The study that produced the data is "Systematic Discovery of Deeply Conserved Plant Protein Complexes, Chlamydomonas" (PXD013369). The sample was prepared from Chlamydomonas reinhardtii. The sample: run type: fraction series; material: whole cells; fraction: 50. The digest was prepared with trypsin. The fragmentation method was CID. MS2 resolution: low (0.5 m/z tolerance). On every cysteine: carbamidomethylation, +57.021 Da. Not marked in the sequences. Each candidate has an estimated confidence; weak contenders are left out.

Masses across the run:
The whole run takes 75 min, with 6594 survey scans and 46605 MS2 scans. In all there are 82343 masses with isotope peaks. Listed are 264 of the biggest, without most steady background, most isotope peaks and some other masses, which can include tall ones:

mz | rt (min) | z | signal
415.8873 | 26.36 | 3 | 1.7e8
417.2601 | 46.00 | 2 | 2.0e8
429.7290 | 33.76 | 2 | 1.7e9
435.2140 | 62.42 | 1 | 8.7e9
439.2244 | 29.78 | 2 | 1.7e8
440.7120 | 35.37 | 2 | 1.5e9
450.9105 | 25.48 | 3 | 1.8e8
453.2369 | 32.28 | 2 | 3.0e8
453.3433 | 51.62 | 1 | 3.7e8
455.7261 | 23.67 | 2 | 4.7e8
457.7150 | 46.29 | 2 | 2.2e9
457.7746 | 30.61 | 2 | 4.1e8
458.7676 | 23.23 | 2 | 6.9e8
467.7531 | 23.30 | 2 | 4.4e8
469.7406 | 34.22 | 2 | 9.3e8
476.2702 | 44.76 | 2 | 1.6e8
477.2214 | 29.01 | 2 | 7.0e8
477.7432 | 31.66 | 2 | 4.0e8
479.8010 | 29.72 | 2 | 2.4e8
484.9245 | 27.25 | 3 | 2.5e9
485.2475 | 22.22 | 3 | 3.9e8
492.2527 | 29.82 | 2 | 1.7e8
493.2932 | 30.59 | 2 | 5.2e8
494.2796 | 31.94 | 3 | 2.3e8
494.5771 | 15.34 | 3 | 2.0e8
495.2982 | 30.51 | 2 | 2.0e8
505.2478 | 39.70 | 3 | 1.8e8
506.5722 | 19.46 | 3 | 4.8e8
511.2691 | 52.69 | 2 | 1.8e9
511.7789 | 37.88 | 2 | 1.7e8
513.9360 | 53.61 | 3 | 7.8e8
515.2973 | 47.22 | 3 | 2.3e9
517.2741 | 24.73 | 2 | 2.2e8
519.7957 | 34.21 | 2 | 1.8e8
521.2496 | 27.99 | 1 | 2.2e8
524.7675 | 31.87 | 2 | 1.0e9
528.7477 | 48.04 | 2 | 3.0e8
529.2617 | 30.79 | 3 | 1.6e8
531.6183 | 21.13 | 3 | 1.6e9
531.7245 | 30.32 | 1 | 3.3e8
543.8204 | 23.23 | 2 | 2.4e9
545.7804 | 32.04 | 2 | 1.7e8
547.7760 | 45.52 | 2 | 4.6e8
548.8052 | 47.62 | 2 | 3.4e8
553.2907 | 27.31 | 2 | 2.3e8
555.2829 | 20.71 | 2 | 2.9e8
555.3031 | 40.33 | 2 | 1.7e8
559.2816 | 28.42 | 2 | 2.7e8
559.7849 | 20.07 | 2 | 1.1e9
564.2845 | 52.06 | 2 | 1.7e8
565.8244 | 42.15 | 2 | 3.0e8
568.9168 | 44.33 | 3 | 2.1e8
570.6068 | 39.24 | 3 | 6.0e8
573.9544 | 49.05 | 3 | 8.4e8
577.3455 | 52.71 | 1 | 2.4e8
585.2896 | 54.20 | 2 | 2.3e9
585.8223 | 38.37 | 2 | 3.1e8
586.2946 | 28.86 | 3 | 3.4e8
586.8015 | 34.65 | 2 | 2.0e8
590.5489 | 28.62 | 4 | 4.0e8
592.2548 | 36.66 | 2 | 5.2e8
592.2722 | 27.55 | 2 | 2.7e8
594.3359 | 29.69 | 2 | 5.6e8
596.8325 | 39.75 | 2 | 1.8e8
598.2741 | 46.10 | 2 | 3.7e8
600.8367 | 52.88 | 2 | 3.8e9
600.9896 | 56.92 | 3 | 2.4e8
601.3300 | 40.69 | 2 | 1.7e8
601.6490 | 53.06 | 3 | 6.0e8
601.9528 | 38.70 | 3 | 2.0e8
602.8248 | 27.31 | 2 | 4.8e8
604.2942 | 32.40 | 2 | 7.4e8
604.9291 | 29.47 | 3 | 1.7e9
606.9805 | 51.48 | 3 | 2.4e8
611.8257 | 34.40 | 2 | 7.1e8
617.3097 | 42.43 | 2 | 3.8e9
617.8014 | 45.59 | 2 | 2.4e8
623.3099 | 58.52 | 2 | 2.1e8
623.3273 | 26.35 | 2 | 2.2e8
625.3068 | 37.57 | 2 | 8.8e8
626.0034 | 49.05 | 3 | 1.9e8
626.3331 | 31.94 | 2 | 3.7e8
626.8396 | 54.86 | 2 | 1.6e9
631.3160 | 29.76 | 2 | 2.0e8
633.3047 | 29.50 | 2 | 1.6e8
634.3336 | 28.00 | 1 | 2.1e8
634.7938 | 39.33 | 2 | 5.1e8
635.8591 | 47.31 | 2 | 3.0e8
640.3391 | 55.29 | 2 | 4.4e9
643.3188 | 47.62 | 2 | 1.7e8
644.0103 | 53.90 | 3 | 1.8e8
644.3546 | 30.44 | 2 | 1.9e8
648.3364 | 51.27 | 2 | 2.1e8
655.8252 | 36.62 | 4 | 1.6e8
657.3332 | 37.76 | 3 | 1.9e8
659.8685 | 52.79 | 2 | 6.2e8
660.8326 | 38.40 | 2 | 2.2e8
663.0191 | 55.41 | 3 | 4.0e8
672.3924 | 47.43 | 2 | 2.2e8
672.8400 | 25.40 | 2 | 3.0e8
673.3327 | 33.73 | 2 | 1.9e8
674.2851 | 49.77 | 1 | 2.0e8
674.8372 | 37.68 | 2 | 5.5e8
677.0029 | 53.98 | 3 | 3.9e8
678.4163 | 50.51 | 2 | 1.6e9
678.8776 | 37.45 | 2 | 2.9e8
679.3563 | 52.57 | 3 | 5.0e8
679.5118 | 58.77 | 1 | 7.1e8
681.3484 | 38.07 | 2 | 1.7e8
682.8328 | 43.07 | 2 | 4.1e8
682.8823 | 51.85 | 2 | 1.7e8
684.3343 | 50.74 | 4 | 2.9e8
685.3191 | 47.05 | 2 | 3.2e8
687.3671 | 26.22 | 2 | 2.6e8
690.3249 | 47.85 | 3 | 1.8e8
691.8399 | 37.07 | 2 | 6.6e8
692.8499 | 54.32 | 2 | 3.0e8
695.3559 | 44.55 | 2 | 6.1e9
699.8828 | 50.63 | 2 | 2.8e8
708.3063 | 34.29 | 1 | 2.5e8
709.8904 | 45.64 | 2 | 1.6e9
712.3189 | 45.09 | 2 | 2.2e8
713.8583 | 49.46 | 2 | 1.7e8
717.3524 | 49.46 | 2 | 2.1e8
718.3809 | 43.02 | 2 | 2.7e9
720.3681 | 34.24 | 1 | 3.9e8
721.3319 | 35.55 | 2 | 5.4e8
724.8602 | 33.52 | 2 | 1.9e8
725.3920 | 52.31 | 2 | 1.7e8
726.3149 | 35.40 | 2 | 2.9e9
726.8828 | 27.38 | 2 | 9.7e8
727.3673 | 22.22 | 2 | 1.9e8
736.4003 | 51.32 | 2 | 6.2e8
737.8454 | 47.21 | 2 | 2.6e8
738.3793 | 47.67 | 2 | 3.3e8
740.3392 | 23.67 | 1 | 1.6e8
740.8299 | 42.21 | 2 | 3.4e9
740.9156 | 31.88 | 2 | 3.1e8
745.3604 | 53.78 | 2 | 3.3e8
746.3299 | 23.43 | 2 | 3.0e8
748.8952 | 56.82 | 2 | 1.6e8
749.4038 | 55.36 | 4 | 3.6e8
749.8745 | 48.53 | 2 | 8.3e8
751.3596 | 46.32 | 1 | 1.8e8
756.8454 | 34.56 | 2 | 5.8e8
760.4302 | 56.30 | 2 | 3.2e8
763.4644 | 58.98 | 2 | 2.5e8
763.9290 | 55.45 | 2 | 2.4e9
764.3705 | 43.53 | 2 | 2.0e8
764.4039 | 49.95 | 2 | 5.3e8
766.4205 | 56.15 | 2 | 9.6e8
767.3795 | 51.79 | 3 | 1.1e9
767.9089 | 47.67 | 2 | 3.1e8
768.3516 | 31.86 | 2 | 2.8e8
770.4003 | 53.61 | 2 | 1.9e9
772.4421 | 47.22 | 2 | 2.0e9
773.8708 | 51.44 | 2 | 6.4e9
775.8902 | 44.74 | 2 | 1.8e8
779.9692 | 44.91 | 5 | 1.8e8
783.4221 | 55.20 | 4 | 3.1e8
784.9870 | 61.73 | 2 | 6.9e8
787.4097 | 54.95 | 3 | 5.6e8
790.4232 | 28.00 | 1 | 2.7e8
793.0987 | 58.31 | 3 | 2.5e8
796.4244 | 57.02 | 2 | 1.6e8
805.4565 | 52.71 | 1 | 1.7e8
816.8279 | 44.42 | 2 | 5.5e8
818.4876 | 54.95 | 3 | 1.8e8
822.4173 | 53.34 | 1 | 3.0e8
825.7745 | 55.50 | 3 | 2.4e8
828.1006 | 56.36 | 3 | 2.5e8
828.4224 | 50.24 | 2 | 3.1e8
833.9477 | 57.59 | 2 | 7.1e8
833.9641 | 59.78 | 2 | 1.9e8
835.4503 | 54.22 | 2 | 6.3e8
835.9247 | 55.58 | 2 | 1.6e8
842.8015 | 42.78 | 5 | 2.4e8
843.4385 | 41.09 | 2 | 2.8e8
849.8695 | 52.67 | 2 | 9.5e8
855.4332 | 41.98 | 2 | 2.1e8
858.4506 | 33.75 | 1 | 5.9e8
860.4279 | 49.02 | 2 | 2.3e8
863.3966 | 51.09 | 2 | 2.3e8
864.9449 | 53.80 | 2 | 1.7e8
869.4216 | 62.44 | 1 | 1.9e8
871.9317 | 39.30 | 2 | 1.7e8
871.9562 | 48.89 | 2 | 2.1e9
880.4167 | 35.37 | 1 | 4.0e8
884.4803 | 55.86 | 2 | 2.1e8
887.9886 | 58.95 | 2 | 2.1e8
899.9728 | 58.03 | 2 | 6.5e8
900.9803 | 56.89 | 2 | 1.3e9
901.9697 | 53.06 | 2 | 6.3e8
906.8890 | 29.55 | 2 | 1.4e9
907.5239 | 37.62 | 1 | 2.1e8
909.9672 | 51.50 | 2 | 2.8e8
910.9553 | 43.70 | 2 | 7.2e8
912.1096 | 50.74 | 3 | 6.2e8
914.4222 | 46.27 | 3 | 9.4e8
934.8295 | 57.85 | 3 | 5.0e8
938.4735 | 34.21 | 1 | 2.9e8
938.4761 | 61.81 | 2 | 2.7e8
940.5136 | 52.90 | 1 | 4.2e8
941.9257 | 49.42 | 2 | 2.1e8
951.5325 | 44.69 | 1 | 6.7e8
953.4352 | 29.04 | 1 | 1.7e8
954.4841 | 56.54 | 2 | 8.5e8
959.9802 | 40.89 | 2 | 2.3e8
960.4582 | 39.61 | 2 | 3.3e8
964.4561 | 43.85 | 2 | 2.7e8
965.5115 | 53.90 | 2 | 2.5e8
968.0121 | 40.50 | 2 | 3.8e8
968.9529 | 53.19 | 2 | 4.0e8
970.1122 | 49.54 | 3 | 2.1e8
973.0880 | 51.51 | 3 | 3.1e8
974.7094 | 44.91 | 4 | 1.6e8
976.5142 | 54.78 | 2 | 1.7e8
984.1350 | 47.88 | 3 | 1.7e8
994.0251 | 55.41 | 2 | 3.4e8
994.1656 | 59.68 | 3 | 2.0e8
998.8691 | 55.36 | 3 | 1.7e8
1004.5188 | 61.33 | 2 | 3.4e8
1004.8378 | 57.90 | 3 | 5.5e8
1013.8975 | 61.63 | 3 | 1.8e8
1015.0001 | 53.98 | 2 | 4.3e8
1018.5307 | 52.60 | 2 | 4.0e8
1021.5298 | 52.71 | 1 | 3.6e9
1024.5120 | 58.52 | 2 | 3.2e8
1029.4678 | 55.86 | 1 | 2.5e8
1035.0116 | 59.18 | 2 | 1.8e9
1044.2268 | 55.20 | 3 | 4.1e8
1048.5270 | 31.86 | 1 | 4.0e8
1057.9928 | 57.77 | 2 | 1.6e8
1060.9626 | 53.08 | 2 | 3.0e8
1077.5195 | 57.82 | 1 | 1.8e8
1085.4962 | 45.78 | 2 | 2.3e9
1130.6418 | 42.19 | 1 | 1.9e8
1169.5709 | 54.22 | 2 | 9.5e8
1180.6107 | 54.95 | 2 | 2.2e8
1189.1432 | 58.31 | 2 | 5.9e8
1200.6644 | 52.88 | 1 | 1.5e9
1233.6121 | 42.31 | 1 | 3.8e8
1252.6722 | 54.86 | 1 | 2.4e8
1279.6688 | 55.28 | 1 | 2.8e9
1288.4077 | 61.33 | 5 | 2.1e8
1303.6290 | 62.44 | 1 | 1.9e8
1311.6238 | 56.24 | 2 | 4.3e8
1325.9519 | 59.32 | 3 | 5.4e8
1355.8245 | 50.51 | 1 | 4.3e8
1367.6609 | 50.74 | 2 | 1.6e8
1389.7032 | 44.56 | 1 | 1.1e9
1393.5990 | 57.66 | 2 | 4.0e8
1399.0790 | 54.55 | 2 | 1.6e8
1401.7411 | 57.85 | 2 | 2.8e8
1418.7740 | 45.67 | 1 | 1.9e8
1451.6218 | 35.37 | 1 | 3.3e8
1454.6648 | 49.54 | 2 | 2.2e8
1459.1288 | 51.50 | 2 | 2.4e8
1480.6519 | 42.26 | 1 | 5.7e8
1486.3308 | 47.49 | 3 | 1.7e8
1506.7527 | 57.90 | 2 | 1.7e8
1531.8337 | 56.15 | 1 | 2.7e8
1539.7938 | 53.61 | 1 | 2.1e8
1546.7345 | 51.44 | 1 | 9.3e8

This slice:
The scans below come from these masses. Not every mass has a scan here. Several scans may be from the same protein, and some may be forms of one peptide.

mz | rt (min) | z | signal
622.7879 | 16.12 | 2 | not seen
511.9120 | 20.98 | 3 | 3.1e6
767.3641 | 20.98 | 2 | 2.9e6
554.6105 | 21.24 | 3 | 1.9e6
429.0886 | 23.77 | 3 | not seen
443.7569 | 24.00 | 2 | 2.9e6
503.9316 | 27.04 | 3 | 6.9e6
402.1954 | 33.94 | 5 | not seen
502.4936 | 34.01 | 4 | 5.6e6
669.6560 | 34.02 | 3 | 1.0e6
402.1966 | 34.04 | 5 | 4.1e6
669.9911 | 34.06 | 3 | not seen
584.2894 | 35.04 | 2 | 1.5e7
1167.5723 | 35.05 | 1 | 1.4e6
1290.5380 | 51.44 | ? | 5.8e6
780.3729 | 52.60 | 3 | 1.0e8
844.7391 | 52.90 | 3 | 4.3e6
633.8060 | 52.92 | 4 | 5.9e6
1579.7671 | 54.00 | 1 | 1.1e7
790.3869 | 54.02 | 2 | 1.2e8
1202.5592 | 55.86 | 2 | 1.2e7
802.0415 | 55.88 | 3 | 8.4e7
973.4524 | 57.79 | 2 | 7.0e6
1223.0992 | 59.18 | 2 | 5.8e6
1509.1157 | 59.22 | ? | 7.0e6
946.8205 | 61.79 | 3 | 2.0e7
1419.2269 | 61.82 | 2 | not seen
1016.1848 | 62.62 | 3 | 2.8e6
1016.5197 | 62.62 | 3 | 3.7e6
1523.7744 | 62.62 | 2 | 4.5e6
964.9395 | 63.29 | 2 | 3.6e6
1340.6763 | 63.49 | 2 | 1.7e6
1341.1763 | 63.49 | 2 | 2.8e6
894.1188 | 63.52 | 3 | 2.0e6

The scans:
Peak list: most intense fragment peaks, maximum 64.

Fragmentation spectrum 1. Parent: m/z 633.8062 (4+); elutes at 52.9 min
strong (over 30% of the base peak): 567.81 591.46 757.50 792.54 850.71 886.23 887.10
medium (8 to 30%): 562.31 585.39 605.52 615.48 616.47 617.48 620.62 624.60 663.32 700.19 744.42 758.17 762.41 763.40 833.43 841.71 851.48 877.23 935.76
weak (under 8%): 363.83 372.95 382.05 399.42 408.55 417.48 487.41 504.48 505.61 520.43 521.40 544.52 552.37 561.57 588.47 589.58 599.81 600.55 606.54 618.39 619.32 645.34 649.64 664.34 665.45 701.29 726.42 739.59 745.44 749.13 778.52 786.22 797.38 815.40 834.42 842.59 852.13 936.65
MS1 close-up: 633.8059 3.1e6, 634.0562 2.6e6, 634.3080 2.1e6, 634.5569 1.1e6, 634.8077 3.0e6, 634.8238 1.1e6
Proposed peptide: GTSADCAVAWDTVEELSAAVSHKK [0.90]
From: Calvin cycle protein CP12, chloroplastic (CP12, A6Q0K5)
Matched peaks: 591.46 is y16³⁺; 645.34 is b7-H2O; 663.32 is b7; 664.34 is b7 13C; 700.19 is y13²⁺; 744.42 is b8-H2O; 745.44 is b8-H2O 13C; 757.50 is y14²⁺; 762.41 is b8; 763.40 is b8 13C; 792.54 is y22³⁺; 815.40 is b9-H2O; 833.43 is b9; 834.42 is b9 13C; 841.71 is y15-H2O²⁺; 850.71 is y15²⁺; 877.23 is y16-H2O²⁺; 886.23 is y16²⁺; 935.76 is y17²⁺

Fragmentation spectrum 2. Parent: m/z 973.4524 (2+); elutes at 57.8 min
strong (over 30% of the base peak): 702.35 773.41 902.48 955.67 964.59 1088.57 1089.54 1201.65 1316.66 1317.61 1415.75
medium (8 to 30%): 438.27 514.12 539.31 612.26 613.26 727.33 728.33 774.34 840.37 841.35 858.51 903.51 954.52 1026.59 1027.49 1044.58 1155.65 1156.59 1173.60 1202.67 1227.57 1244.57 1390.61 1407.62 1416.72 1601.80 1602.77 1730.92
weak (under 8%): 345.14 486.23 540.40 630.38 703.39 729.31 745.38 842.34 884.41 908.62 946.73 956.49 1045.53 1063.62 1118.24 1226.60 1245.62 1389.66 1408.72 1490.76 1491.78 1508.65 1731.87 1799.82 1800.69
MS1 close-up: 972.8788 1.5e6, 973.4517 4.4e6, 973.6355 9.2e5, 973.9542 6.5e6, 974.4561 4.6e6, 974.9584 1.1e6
Proposed peptide: QSEWVDLWEAYTYQK [0.99]
From: ATP-dependent Clp protease proteolytic subunit (CHLRE_16g682900v5, A8IS47)
Matched peaks: 345.14 is b3; 438.27 is y3; 514.12 is b4-NH3; 539.31 is y4; 540.40 is y4 13C; 612.26 is b5-H2O; 613.26 is b5-NH3; 630.38 is b5; 702.35 is y5; 703.39 is y5 13C; 727.33 is b6-H2O; 728.33 is b6-NH3; 729.31 is b6-NH3 13C; 745.38 is b6; 773.41 is y6; 774.34 is y6 13C; 840.37 is b7-H2O; 841.35 is b7-NH3; 842.34 is b7-NH3 13C; 858.51 is b7; 884.41 is y7-H2O; 902.48 is y7; 903.51 is y7 13C; 964.59 is parent-H2O²⁺; 1026.59 is b8-H2O; 1027.49 is b8-NH3; 1044.58 is b8; 1045.53 is b8 13C; 1088.57 is y8; 1089.54 is y8 13C; 1155.65 is b9-H2O; 1156.59 is b9-H2O 13C; 1173.60 is b9; 1201.65 is y9; 1202.67 is y9 13C; 1226.60 is b10-H2O; 1227.57 is b10-NH3; 1244.57 is b10; 1245.62 is b10 13C; 1316.66 is y10; 1317.61 is y10 13C; 1389.66 is b11-H2O; 1390.61 is b11-NH3; 1407.62 is b11; 1408.72 is b11 13C; 1415.75 is y11; 1416.72 is y11 13C; 1490.76 is b12-H2O; 1508.65 is b12; 1601.80 is y12; 1602.77 is y12 13C; 1730.92 is y13; 1731.87 is y13 13C; 1799.82 is b14; 1800.69 is b14 13C

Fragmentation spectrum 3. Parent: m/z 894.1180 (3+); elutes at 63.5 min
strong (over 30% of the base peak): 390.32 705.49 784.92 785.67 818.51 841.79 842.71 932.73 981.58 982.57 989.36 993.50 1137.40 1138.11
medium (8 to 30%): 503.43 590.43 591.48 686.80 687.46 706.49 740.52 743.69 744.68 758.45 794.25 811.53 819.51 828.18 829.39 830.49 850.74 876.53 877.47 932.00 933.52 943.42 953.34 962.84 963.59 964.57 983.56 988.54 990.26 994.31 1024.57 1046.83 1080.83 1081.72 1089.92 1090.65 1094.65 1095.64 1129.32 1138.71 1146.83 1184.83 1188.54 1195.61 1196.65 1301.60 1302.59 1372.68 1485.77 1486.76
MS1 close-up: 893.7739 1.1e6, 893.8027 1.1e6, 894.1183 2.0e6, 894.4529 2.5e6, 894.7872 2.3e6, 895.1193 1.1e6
Proposed peptide: EAITEDVANNMIALTLYLDSLDQK [0.99]
From: ATP-dependent Clp protease proteolytic subunit (CHLRE_16g682900v5, A8IS47)
Matched peaks: 390.32 is y3; 503.43 is y4; 590.43 is y5; 591.48 is y5 13C; 686.80 is b13²⁺; 705.49 is y6; 706.49 is y6 13C; 743.69 is b14²⁺; 758.45 is b7; 784.92 is b15-H2O²⁺; 794.25 is b15²⁺; 811.53 is b8-H2O; 818.51 is y7; 819.51 is y7 13C; 829.39 is b8; 830.49 is b8 13C; 841.79 is b16-H2O²⁺; 850.74 is b16²⁺; 932.00 is b17²⁺; 943.42 is b9; 963.59 is y8-H2O; 964.57 is y8-NH3; 981.58 is y8; 982.57 is y8 13C; 988.54 is b18²⁺; 1080.83 is b20-H2O²⁺; 1089.92 is b20²⁺; 1094.65 is y9; 1095.64 is y9 13C; 1137.40 is b21-H2O²⁺; 1188.54 is b11; 1195.61 is y10; 1196.65 is y10 13C; 1301.60 is b12; 1302.59 is b12 13C; 1372.68 is b13; 1485.77 is b14; 1486.76 is b14 13C

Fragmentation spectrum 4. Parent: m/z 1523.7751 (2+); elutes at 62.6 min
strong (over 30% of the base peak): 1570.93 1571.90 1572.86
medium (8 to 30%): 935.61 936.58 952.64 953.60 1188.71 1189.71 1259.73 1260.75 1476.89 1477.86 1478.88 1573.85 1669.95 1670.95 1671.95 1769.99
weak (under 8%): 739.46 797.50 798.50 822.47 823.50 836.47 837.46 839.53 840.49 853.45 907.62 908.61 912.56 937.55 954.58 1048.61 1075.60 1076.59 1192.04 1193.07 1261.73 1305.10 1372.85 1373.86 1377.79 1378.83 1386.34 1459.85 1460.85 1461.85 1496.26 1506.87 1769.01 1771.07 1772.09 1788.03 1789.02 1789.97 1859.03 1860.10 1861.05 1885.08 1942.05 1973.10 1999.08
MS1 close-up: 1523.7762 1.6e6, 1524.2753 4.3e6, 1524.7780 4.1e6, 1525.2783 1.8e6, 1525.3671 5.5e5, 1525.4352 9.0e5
Proposed peptide: IYYWLNVPGGDVVPTLALYDTMQYVR [0.99]
From: ATP-dependent Clp protease proteolytic subunit (CHLRE_16g682900v5, A8IS47)
Matched peaks: 739.46 is b5; 797.50 is y6; 798.50 is y6 13C; 836.47 is b6-NH3; 853.45 is b6; 912.56 is y7; 935.61 is b7-NH3; 936.58 is b7-NH3 13C; 952.64 is b7; 953.60 is b7 13C; 1075.60 is y8; 1188.71 is y9; 1259.73 is y10; 1372.85 is y11; 1377.79 is b12; 1378.83 is b12 13C; 1459.85 is b13-NH3; 1460.85 is b13-NH3 13C; 1476.89 is b13; 1570.93 is y13; 1669.95 is y14; 1769.01 is y15; 1769.99 is b16-H2O; 1788.03 is b16; 1859.03 is b17

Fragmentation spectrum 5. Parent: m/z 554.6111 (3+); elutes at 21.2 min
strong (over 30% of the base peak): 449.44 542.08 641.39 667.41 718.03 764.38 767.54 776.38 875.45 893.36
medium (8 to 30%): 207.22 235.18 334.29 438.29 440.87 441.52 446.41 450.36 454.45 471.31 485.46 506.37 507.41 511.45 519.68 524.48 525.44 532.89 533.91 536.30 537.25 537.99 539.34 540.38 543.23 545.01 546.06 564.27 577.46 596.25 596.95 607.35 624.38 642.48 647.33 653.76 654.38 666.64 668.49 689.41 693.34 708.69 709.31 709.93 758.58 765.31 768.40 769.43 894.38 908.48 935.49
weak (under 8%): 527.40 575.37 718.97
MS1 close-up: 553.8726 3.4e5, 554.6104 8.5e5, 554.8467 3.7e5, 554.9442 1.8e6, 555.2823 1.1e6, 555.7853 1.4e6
Proposed peptide: KVQDAVKEAEDACAK [0.99]
From: Calvin cycle protein CP12, chloroplastic (CP12, A6Q0K5)
Matched peaks: 449.44 is y4 or b8²⁺; 471.31 is b4; 485.46 is b9²⁺; 511.45 is y9²⁺; 564.27 is y5; 596.25 is y11²⁺; 607.35 is b11²⁺; 624.38 is b6-NH3; 641.39 is b6; 642.48 is b6 13C; 653.76 is y12²⁺; 693.34 is y6; 718.03 is y13²⁺; 758.58 is b14²⁺ or y14-H2O²⁺; 764.38 is y7; 765.31 is y7 13C; 767.54 is y14²⁺; 893.36 is y8; 894.38 is y8 13C

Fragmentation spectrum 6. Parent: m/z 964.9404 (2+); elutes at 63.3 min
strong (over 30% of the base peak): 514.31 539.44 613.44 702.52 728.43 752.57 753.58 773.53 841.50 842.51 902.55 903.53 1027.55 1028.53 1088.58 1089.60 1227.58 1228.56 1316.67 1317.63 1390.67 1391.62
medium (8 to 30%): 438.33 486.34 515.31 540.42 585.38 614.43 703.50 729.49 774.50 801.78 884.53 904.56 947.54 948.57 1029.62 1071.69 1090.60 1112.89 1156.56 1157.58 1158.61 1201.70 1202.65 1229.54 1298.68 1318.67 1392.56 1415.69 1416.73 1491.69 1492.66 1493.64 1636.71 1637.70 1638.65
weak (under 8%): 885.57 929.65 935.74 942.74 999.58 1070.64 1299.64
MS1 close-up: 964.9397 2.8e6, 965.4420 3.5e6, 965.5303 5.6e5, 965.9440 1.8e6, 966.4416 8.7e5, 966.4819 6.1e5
Compared with scan 2, this peptide measures about 17.02 Da lighter. The peaks in common include that scan's y4, y5, y6, y7, y8, y9, y10 and y11. Shifted by that mass: scan 2's b5 to 613.44, b6 to 728.43, b7 to 841.50, b8 to 1027.55, b9 to 1156.56.
Proposed peptide: (pyro)-QSEWVDLWEAYTYQK [0.99]
From: ATP-dependent Clp protease proteolytic subunit (CHLRE_16g682900v5, A8IS47)
Matched peaks: 438.33 is y3; 486.34 is a4; 514.31 is b4; 515.31 is b4 13C; 539.44 is y4; 540.42 is y4 13C; 585.38 is a5; 613.44 is b5; 614.43 is b5 13C; 702.52 is y5; 703.50 is y5 13C; 728.43 is b6; 729.49 is b6 13C; 773.53 is y6; 774.50 is y6 13C; 801.78 is y12²⁺; 841.50 is b7; 842.51 is b7 13C; 884.53 is y7-H2O; 902.55 is y7; 903.53 is y7 13C; 999.58 is a8; 1027.55 is b8; 1028.53 is b8 13C; 1070.64 is y8-H2O; 1071.69 is y8-NH3; 1088.58 is y8; 1089.60 is y8 13C; 1156.56 is b9; 1157.58 is b9 13C; 1201.70 is y9; 1202.65 is y9 13C; 1227.58 is b10; 1228.56 is b10 13C; 1298.68 is y10-H2O; 1316.67 is y10; 1317.63 is y10 13C; 1390.67 is b11; 1391.62 is b11 13C; 1415.69 is y11; 1416.73 is y11 13C; 1491.69 is b12; 1492.66 is b12 13C; 1637.70 is b13-NH3; 1638.65 is b13-NH3 13C

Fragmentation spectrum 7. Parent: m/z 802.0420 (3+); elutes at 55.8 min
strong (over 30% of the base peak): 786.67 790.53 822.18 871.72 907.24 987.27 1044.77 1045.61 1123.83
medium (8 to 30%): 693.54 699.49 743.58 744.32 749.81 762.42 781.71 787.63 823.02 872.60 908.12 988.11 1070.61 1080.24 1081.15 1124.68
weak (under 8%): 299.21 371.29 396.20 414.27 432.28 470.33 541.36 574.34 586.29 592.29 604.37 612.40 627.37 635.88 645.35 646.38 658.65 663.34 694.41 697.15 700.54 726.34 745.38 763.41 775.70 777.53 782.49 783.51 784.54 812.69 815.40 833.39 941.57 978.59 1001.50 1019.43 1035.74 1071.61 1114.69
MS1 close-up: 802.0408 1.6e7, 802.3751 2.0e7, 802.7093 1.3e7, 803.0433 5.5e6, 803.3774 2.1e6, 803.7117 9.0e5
Against scan 1, this peptide measures about 128.09 Da lighter. Recurring here: that scan's b7, b8 and b9. Shifted by that mass, divided by the ion's charge: that scan's y13²⁺ to 635.88 (y12²⁺ here), y14²⁺ to 693.54 (y13²⁺ here), y15²⁺ to 786.67 (y14²⁺ here), y16²⁺ to 822.18 (y15²⁺ here), y17²⁺ to 871.72 (y16²⁺ here).
Proposed peptide: GTSADCAVAWDTVEELSAAVSHK [0.99]
From: Calvin cycle protein CP12, chloroplastic (CP12, A6Q0K5)
Matched peaks: 299.21 is b4-H2O; 371.29 is y3; 414.27 is b5-H2O; 432.28 is b5; 470.33 is y4; 541.36 is y5; 574.34 is b6-H2O; 592.29 is b6; 612.40 is y6; 635.88 is y12²⁺; 645.35 is b7-H2O; 646.38 is b7-H2O 13C; 663.34 is b7; 693.54 is y13²⁺; 699.49 is y7; 700.54 is y7 13C; 744.32 is b8-H2O; 745.38 is b8-H2O 13C; 749.81 is y21³⁺; 762.42 is b8; 763.41 is b8 13C; 786.67 is y14²⁺; 812.69 is y8; 815.40 is b9-H2O; 822.18 is y15²⁺; 833.39 is b9; 871.72 is y16²⁺; 907.24 is y17²⁺; 941.57 is y9; 987.27 is y18²⁺; 1001.50 is b10-H2O; 1019.43 is b10; 1044.77 is y19²⁺; 1070.61 is y10; 1071.61 is y10 13C; 1080.24 is y20²⁺; 1123.83 is y21²⁺

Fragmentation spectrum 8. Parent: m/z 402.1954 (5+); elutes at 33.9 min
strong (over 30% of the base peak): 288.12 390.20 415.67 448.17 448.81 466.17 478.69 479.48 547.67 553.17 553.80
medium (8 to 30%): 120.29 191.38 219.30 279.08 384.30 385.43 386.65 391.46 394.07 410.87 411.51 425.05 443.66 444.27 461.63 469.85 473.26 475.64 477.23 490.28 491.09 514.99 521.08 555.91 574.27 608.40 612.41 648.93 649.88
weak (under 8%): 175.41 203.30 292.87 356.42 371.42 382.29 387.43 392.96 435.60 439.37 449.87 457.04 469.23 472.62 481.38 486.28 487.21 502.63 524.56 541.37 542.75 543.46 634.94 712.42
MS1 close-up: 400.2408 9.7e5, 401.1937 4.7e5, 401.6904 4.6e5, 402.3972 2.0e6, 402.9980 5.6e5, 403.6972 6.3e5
Proposed peptide: FAMPHSILMMHHPSGASR [0.99]
From: ATP-dependent Clp protease proteolytic subunit (CHLRE_16g682900v5, A8IS47)
Matched peaks: 219.30 is b2; 390.20 is y4; 477.23 is y5; 478.69 is b12³⁺; 490.28 is y9²⁺; 514.99 is b9²⁺; 521.08 is y14³⁺; 555.91 is y10²⁺; 574.27 is y6; 612.41 is y11²⁺; 648.93 is b11²⁺; 712.42 is y13²⁺

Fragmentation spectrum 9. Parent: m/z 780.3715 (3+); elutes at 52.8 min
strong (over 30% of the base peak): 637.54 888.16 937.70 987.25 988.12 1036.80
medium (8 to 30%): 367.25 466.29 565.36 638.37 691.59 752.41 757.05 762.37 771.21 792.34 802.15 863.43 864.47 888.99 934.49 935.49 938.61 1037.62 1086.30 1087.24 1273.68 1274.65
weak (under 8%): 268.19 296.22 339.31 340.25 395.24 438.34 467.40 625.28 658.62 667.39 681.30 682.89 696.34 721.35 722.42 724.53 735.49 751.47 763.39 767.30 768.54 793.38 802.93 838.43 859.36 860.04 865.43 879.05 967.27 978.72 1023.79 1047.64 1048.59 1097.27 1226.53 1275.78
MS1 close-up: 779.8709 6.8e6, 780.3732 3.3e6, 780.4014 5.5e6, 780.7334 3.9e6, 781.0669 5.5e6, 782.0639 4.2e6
Proposed peptide: no confident match

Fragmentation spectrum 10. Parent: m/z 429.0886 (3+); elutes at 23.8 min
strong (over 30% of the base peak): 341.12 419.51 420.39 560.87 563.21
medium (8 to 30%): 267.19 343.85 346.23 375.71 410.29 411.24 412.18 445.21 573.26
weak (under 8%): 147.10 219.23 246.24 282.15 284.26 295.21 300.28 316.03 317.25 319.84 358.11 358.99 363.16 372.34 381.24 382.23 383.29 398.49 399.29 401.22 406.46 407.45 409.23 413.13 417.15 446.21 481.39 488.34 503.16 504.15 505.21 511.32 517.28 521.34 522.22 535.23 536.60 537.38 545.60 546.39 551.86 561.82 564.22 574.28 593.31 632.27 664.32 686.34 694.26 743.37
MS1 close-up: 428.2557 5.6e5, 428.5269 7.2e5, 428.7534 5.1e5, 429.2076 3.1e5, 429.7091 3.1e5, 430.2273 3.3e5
Proposed peptide: no reliable match

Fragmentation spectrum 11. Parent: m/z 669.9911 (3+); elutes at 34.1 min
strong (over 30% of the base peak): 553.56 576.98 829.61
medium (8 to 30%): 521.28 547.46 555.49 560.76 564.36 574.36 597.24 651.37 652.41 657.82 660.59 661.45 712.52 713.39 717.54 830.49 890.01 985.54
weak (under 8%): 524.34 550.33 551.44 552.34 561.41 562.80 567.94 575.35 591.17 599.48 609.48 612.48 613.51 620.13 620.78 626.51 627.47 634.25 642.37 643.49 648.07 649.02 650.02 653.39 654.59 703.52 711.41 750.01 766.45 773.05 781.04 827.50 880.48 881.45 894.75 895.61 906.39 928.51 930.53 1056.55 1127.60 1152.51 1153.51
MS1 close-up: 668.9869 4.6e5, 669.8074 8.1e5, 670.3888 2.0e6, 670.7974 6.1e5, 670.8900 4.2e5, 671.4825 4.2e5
Proposed peptide: FAMPHSILMMHHPSGASR isolated at M+1 [0.99]
From: ATP-dependent Clp protease proteolytic subunit (CHLRE_16g682900v5, A8IS47)
Matched peaks: 521.28 is y14³⁺; 553.56 is y15³⁺; 574.36 is y6; 575.35 is y6 13C; 597.24 is y16³⁺; 612.48 is y11²⁺; 711.41 is y7; 712.52 is y13²⁺; 717.54 is b12²⁺; 781.04 is y14²⁺; 829.61 is y15²⁺; 930.53 is y17²⁺

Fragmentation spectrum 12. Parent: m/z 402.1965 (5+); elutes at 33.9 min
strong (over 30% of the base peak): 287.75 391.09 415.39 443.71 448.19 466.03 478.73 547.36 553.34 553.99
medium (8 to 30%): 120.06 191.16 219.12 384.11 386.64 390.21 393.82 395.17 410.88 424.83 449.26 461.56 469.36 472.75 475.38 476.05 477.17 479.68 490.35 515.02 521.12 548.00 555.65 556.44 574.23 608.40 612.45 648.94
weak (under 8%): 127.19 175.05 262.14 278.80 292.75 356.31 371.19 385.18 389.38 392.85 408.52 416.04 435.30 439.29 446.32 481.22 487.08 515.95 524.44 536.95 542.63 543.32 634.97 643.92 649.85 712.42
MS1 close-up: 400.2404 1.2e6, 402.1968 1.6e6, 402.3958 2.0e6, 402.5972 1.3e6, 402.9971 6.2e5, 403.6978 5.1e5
Same precursor as scan 8 and at about the same time. The peaks in common include that scan's y4, y5, y6, y9²⁺, y10²⁺, y11²⁺, y13²⁺ and y14³⁺.
Proposed peptide: FAMPHSILMMHHPSGASR [0.99]
From: ATP-dependent Clp protease proteolytic subunit (CHLRE_16g682900v5, A8IS47)
Matched peaks: 120.06 is Imm-F; 175.05 is y1; 191.16 is a2; 219.12 is b2; 262.14 is y2; 287.75 is y6²⁺; 292.75 is b5²⁺; 390.21 is y4; 424.83 is y8²⁺; 475.38 is y13³⁺; 477.17 is y5; 478.73 is b12³⁺; 490.35 is y9²⁺; 515.02 is b9²⁺; 521.12 is y14³⁺; 553.34 is y15³⁺; 555.65 is y10²⁺; 574.23 is y6; 612.45 is y11²⁺; 648.94 is b11²⁺; 712.42 is y13²⁺

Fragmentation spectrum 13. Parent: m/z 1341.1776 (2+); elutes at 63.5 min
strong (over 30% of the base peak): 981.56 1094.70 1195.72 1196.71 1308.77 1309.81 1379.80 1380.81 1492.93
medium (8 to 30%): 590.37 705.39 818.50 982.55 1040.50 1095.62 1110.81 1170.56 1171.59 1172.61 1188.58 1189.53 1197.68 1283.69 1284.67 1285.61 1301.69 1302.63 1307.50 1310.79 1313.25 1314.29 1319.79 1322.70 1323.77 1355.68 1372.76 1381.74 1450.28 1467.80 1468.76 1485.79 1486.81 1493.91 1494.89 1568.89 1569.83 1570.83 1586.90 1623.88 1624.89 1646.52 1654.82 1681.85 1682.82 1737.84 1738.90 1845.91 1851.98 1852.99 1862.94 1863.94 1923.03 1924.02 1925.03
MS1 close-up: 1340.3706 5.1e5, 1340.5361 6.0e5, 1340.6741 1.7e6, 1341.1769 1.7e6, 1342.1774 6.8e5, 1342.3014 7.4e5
Proposed peptide: EAITEDVANNMIALTLYLDSLDQK isolated at M+1 [0.99]
From: ATP-dependent Clp protease proteolytic subunit (CHLRE_16g682900v5, A8IS47)
Matched peaks: 590.37 is y5; 705.39 is y6; 818.50 is y7; 981.56 is y8; 982.55 is y8 13C; 1040.50 is b10-NH3; 1094.70 is y9; 1095.62 is y9 13C; 1170.56 is b11-H2O; 1188.58 is b11; 1189.53 is b11 13C; 1195.72 is y10; 1196.71 is y10 13C; 1283.69 is b12-H2O; 1284.67 is b12-NH3; 1285.61 is b12-NH3 13C; 1301.69 is b12; 1302.63 is b12 13C; 1308.77 is y11; 1309.81 is y11 13C; 1355.68 is b13-NH3; 1372.76 is b13; 1379.80 is y12; 1380.81 is y12 13C; 1467.80 is b14-H2O; 1468.76 is b14-NH3; 1485.79 is b14; 1486.81 is b14 13C; 1492.93 is y13; 1493.91 is y13 13C; 1568.89 is b15-H2O; 1569.83 is b15-NH3; 1570.83 is b15-NH3 13C; 1586.90 is b15; 1623.88 is y14; 1624.89 is y14 13C; 1681.85 is b16-H2O; 1682.82 is b16-NH3; 1737.84 is y15; 1738.90 is y15 13C; 1845.91 is b17-NH3; 1851.98 is y16; 1852.99 is y16 13C; 1862.94 is b17; 1863.94 is b17 13C; 1923.03 is y17; 1924.02 is y17 13C

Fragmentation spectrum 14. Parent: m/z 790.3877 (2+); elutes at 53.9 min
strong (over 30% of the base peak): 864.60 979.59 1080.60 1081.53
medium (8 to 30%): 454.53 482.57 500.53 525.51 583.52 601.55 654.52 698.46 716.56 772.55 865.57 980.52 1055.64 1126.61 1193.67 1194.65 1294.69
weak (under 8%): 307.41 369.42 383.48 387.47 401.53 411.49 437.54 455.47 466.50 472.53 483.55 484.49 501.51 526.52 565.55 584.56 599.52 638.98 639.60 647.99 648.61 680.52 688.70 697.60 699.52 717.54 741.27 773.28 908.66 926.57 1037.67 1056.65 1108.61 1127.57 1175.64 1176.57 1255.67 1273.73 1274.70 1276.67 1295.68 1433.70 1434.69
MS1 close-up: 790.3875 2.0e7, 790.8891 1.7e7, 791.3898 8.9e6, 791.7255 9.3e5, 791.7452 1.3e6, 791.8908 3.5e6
Proposed peptide: ADVTLTDPLEAFCK [0.99]
From: Calvin cycle protein CP12, chloroplastic (CP12, A6Q0K5)
Matched peaks: 307.41 is y2; 369.42 is b4-H2O; 387.47 is b4; 454.53 is y3; 455.47 is y3 13C; 472.53 is a5; 482.57 is b5-H2O; 483.55 is b5-H2O 13C; 500.53 is b5; 501.51 is b5 13C; 525.51 is y4; 526.52 is y4 13C; 583.52 is b6-H2O; 584.56 is b6-H2O 13C; 601.55 is b6; 647.99 is y11²⁺; 654.52 is y5; 697.60 is y12²⁺; 698.46 is b7-H2O; 716.56 is b7; 717.54 is b7 13C; 864.60 is y7; 865.57 is y7 13C; 908.66 is b9-H2O; 926.57 is b9; 979.59 is y8; 980.52 is y8 13C; 1037.67 is b10-H2O; 1055.64 is b10; 1056.65 is b10 13C; 1080.60 is y9; 1081.53 is y9 13C; 1108.61 is b11-H2O; 1126.61 is b11; 1127.57 is b11 13C; 1175.64 is y10-H2O; 1176.57 is y10-H2O 13C; 1193.67 is y10; 1194.65 is y10 13C; 1255.67 is b12-H2O; 1273.73 is b12; 1274.70 is b12 13C; 1276.67 is y11-H2O; 1294.69 is y11; 1295.68 is y11 13C; 1433.70 is b13; 1434.69 is b13 13C

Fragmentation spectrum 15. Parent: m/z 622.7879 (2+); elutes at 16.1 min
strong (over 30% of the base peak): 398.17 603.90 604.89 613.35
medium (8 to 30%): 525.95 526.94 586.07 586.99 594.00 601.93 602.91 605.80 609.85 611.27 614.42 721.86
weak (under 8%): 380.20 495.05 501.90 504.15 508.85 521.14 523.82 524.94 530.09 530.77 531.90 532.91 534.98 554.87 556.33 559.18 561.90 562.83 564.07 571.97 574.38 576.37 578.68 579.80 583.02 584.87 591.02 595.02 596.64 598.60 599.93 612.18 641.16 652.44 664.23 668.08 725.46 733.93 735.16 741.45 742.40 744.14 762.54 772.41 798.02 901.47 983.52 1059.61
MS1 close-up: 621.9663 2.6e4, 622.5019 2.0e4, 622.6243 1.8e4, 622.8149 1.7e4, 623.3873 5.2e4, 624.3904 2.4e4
Proposed peptide: GQASEMHIESR [0.99]
From: ATP-dependent Clp protease proteolytic subunit (CHLRE_16g682900v5, A8IS47)
Matched peaks: 504.15 is y4; 613.35 is parent-H2O²⁺; 741.45 is b7; 772.41 is y6; 901.47 is y7; 983.52 is b9; 1059.61 is y9

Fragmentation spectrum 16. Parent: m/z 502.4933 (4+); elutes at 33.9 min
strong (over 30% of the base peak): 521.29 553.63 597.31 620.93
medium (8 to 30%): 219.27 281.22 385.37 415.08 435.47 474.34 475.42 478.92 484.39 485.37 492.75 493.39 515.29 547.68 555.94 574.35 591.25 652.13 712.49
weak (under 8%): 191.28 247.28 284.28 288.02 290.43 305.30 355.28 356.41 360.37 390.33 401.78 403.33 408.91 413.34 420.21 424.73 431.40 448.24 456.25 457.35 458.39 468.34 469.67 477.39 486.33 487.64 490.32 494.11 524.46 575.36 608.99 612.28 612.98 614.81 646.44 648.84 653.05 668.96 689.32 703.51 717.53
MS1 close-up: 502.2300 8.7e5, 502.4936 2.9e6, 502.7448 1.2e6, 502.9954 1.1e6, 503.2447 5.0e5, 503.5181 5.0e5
The same neutral mass as scan 12, in a different charge state and at about the same time. The peaks in common include scan 12's b12³⁺, y4, y5, y6, y10²⁺, y13²⁺, y14³⁺ and y15³⁺.
Proposed peptide: FAMPHSILMMHHPSGASR [0.99]
From: ATP-dependent Clp protease proteolytic subunit (CHLRE_16g682900v5, A8IS47)
Matched peaks: 219.27 is b2; 390.33 is y4; 477.39 is y5; 478.92 is b12³⁺; 521.29 is y14³⁺; 553.63 is y15³⁺; 555.94 is y10²⁺; 574.35 is y6; 575.36 is y6 13C; 597.31 is y16³⁺; 620.93 is y17³⁺; 712.49 is y13²⁺

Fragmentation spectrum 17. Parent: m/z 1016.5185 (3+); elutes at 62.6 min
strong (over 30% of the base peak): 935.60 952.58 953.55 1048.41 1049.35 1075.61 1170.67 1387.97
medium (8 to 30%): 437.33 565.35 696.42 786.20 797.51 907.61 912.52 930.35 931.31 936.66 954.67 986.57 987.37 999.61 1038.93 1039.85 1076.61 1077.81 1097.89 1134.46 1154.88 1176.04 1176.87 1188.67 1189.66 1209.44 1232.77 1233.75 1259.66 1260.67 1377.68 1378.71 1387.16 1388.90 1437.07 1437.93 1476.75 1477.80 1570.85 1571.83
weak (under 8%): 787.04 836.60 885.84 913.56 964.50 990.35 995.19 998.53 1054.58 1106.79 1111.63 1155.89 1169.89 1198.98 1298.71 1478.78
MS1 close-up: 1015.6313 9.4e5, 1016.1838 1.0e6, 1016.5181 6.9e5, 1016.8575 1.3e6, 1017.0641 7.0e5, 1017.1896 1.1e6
Proposed peptide: IYYWLNVPGGDVVPTLALYDTMQYVR isolated at M+1 [0.99]
From: ATP-dependent Clp protease proteolytic subunit (CHLRE_16g682900v5, A8IS47)
Matched peaks: 437.33 is y3; 565.35 is y4; 696.42 is y5; 786.20 is y13²⁺; 797.51 is y6; 836.60 is b6-NH3; 912.52 is y7; 913.56 is y7 13C; 930.35 is b17²⁺; 935.60 is b7-NH3; 936.66 is b7-NH3 13C; 952.58 is b7; 953.55 is b7 13C; 986.57 is b18²⁺; 999.61 is y18²⁺; 1048.41 is y19²⁺; 1075.61 is y8; 1076.61 is y8 13C; 1097.89 is y20²⁺; 1106.79 is b9; 1154.88 is y21²⁺; 1176.04 is b21²⁺; 1188.67 is y9; 1189.66 is y9 13C; 1232.77 is b22-H2O²⁺; 1259.66 is y10; 1377.68 is b12; 1378.71 is b12 13C; 1387.16 is b24²⁺; 1437.07 is b25²⁺; 1476.75 is b13; 1477.80 is b13 13C; 1570.85 is y13; 1571.83 is y13 13C

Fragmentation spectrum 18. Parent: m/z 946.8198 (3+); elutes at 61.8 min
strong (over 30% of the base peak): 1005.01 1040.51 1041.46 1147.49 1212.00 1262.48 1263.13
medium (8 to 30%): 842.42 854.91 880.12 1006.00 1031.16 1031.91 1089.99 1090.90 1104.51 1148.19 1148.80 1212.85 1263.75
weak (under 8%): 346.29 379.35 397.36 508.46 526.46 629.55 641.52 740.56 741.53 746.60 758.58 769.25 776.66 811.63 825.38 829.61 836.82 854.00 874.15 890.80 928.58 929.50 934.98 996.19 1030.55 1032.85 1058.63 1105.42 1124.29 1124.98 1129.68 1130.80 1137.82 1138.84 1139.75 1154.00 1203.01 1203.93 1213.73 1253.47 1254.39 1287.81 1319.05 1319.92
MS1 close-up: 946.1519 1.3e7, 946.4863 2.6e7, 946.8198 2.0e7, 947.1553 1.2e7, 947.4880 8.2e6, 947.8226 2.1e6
Proposed peptide: EAITEDVANN(deam)MIALTLYLDSLDQKR isolated at M+1 [0.45] / EAITEDVAN(deam)NMIALTLYLDSLDQKR isolated at M+1 [0.20] / EAITEDVANNMIALTLYLDSLDQ(deam)KR isolated at M+1 [0.15]
From: ATP-dependent Clp protease proteolytic subunit (CHLRE_16g682900v5, A8IS47)
Matched peaks (best match): 746.60 is y6; 880.12 is y23³⁺; 1005.01 is y17²⁺; 1031.91 is y18-H2O²⁺ or y18-NH3²⁺; 1040.51 is y18²⁺; 1058.63 is b10; 1089.99 is b20²⁺ or y19²⁺; 1147.49 is y20²⁺; 1212.00 is y21²⁺; 1262.48 is y22²⁺

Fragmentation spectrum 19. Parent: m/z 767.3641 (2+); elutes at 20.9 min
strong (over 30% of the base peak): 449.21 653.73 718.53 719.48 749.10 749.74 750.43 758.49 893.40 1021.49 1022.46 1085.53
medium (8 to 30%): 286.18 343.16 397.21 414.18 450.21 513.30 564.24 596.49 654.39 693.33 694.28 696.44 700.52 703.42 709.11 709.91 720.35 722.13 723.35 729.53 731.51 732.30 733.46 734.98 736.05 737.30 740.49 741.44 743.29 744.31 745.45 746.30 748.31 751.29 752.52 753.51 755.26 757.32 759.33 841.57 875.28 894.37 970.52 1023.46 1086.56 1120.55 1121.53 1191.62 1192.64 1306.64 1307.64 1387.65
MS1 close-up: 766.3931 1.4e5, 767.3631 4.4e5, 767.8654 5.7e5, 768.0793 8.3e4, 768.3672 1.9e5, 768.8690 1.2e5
Against scan 5, the neutral mass is about 128.10 Da lighter. Shared peaks include that scan's y5, y6, y8, y11²⁺ and y12²⁺. Shifted by that mass: that scan's b4 to 343.16 (b3 here), b6 to 513.30 (b5 here).
Proposed peptide: VQDAVKEAEDACAK [0.99]
From: Calvin cycle protein CP12, chloroplastic (CP12, A6Q0K5)
Matched peaks: 343.16 is b3; 397.21 is b4-NH3; 414.18 is b4; 449.21 is y4; 450.21 is y4 13C; 513.30 is b5; 564.24 is y5; 596.49 is y11²⁺; 653.73 is y12²⁺; 693.33 is y6; 758.49 is parent-H2O²⁺; 841.57 is b8; 893.40 is y8; 894.37 is y8 13C; 970.52 is b9; 1021.49 is y9; 1022.46 is y9 13C; 1085.53 is b10; 1086.56 is b10 13C; 1120.55 is y10; 1121.53 is y10 13C; 1191.62 is y11; 1192.64 is y11 13C; 1306.64 is y12; 1307.64 is y12 13C; 1387.65 is b13

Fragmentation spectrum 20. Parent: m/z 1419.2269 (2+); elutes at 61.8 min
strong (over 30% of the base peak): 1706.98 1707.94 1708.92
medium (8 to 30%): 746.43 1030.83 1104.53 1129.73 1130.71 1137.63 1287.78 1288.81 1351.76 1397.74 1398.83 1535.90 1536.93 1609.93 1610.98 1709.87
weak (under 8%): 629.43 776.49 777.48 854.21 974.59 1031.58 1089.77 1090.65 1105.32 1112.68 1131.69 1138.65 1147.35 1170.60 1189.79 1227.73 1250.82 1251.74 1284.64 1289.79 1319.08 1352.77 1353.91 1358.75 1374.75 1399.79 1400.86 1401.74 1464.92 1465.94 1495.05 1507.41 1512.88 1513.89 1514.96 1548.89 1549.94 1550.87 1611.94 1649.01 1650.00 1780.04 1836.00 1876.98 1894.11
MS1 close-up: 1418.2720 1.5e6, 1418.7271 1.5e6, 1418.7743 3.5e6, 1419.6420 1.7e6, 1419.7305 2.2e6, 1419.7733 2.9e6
Proposed peptide: EAITEDVANNMIALTLYLDSLDQKR isolated at M+1 [0.90]
From: ATP-dependent Clp protease proteolytic subunit (CHLRE_16g682900v5, A8IS47)
Matched peaks: 746.43 is y6; 974.59 is y8; 1137.63 is y9; 1138.65 is y9 13C; 1147.35 is y20²⁺; 1170.60 is b11-H2O; 1250.82 is y10; 1251.74 is y10 13C; 1284.64 is b12-NH3; 1351.76 is y11; 1352.77 is y11 13C; 1464.92 is y12; 1465.94 is y12 13C; 1535.90 is y13; 1536.93 is y13 13C; 1649.01 is y14; 1650.00 is y14 13C; 1780.04 is y15; 1876.98 is y16-NH3; 1894.11 is y16

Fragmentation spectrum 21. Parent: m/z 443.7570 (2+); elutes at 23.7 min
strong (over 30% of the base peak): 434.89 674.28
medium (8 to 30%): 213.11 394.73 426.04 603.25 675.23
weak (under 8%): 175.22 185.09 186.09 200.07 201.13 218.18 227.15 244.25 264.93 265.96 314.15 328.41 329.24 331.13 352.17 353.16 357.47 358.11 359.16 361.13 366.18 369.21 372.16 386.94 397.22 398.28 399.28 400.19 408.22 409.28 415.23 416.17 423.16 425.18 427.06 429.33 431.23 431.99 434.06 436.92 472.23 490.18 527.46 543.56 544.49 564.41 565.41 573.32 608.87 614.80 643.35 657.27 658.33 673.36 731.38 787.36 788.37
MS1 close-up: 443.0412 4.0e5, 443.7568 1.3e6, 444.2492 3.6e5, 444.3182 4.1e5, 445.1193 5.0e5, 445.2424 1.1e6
Proposed peptide: VLTTPMPK [0.99]
From: ATP-dependent Clp protease proteolytic subunit (CHLRE_16g682900v5, A8IS47)
Matched peaks: 185.09 is a2; 213.11 is b2; 314.15 is b3; 397.22 is b4-H2O; 415.23 is b4; 434.89 is parent-H2O²⁺; 472.23 is y4; 573.32 is y5; 657.27 is y6-NH3; 674.28 is y6; 675.23 is y6 13C

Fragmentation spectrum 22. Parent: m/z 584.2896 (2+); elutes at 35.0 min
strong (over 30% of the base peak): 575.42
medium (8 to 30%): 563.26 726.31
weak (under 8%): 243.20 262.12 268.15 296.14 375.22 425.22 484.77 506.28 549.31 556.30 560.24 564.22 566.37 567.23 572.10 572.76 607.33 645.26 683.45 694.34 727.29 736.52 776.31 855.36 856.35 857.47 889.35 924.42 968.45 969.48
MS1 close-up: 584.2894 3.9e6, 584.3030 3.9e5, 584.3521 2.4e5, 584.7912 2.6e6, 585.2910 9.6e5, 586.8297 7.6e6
Proposed peptide: QAIEYGMIDK [0.99]
From: ATP-dependent Clp protease proteolytic subunit (CHLRE_16g682900v5, A8IS47)
Matched peaks: 262.12 is y2; 296.14 is b3-NH3; 375.22 is y3; 425.22 is b4-NH3; 484.77 is y8²⁺; 506.28 is y4; 563.26 is y5; 564.22 is y5 13C; 575.42 is parent-H2O²⁺; 726.31 is y6; 727.29 is y6 13C; 855.36 is y7; 856.35 is y7 13C; 968.45 is y8; 969.48 is y8 13C

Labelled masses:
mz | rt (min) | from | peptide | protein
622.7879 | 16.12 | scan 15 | GQASEMHIESR | ATP-dependent Clp protease proteolytic subunit (A8IS47)
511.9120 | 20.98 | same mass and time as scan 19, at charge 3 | VQDAVKEAEDACAK | CP12
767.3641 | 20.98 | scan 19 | VQDAVKEAEDACAK | CP12
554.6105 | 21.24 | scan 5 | KVQDAVKEAEDACAK | CP12
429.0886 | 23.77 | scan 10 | unlabelled | -
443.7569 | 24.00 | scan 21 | VLTTPMPK | ATP-dependent Clp protease proteolytic subunit (A8IS47)
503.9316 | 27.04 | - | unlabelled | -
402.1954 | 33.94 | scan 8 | FAMPHSILMMHHPSGASR | ATP-dependent Clp protease proteolytic subunit (A8IS47)
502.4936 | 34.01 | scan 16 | FAMPHSILMMHHPSGASR | ATP-dependent Clp protease proteolytic subunit (A8IS47)
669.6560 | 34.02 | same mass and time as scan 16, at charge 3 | FAMPHSILMMHHPSGASR | ATP-dependent Clp protease proteolytic subunit (A8IS47)
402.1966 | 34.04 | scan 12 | FAMPHSILMMHHPSGASR | ATP-dependent Clp protease proteolytic subunit (A8IS47)
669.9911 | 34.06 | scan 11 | FAMPHSILMMHHPSGASR isolated at M+1 | ATP-dependent Clp protease proteolytic subunit (A8IS47)
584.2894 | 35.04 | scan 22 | QAIEYGMIDK | ATP-dependent Clp protease proteolytic subunit (A8IS47)
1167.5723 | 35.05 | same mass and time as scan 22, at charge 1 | QAIEYGMIDK | ATP-dependent Clp protease proteolytic subunit (A8IS47)
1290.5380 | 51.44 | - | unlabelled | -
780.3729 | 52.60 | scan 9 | unlabelled | -
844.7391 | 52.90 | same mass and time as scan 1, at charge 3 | GTSADCAVAWDTVEELSAAVSHKK | CP12
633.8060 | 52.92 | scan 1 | GTSADCAVAWDTVEELSAAVSHKK | CP12
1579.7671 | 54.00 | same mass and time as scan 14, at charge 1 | ADVTLTDPLEAFCK | CP12
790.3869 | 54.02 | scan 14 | ADVTLTDPLEAFCK | CP12
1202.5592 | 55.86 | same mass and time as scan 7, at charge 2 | GTSADCAVAWDTVEELSAAVSHK | CP12
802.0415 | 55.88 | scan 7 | GTSADCAVAWDTVEELSAAVSHK | CP12
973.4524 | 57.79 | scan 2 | QSEWVDLWEAYTYQK | ATP-dependent Clp protease proteolytic subunit (A8IS47)
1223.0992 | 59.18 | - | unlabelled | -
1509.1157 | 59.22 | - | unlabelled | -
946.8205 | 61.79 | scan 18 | EAITEDVANN(deam)MIALTLYLDSLDQKR isolated at M+1 (uncertain) | ATP-dependent Clp protease proteolytic subunit (A8IS47)
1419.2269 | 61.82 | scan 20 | EAITEDVANNMIALTLYLDSLDQKR isolated at M+1 | ATP-dependent Clp protease proteolytic subunit (A8IS47)
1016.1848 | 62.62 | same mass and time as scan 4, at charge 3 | IYYWLNVPGGDVVPTLALYDTMQYVR | ATP-dependent Clp protease proteolytic subunit (A8IS47)
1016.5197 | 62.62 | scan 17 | IYYWLNVPGGDVVPTLALYDTMQYVR isolated at M+1 | ATP-dependent Clp protease proteolytic subunit (A8IS47)
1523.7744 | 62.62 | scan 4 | IYYWLNVPGGDVVPTLALYDTMQYVR | ATP-dependent Clp protease proteolytic subunit (A8IS47)
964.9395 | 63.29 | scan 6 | (pyro)-QSEWVDLWEAYTYQK | ATP-dependent Clp protease proteolytic subunit (A8IS47)
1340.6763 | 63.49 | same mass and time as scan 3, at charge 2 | EAITEDVANNMIALTLYLDSLDQK | ATP-dependent Clp protease proteolytic subunit (A8IS47)
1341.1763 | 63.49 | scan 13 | EAITEDVANNMIALTLYLDSLDQK isolated at M+1 | ATP-dependent Clp protease proteolytic subunit (A8IS47)
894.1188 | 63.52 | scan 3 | EAITEDVANNMIALTLYLDSLDQK | ATP-dependent Clp protease proteolytic subunit (A8IS47)

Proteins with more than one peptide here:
- Scans 1, 5, 7, 14 and 19: 5 peptides of Calvin cycle protein CP12, chloroplastic (CP12, A6Q0K5). These scans cover residues 38-76 and 81-94 of its 107 residues.
- Scans 2, 3, 4, 6, 8, 11, 12, 13, 15, 16, 17, 18, 20, 21 and 22: 8 peptides of ATP-dependent Clp protease proteolytic subunit (CHLRE_16g682900v5, A8IS47). These scans cover residues 80-94, 100-150, 179-207 and 245-262 of its 282 residues.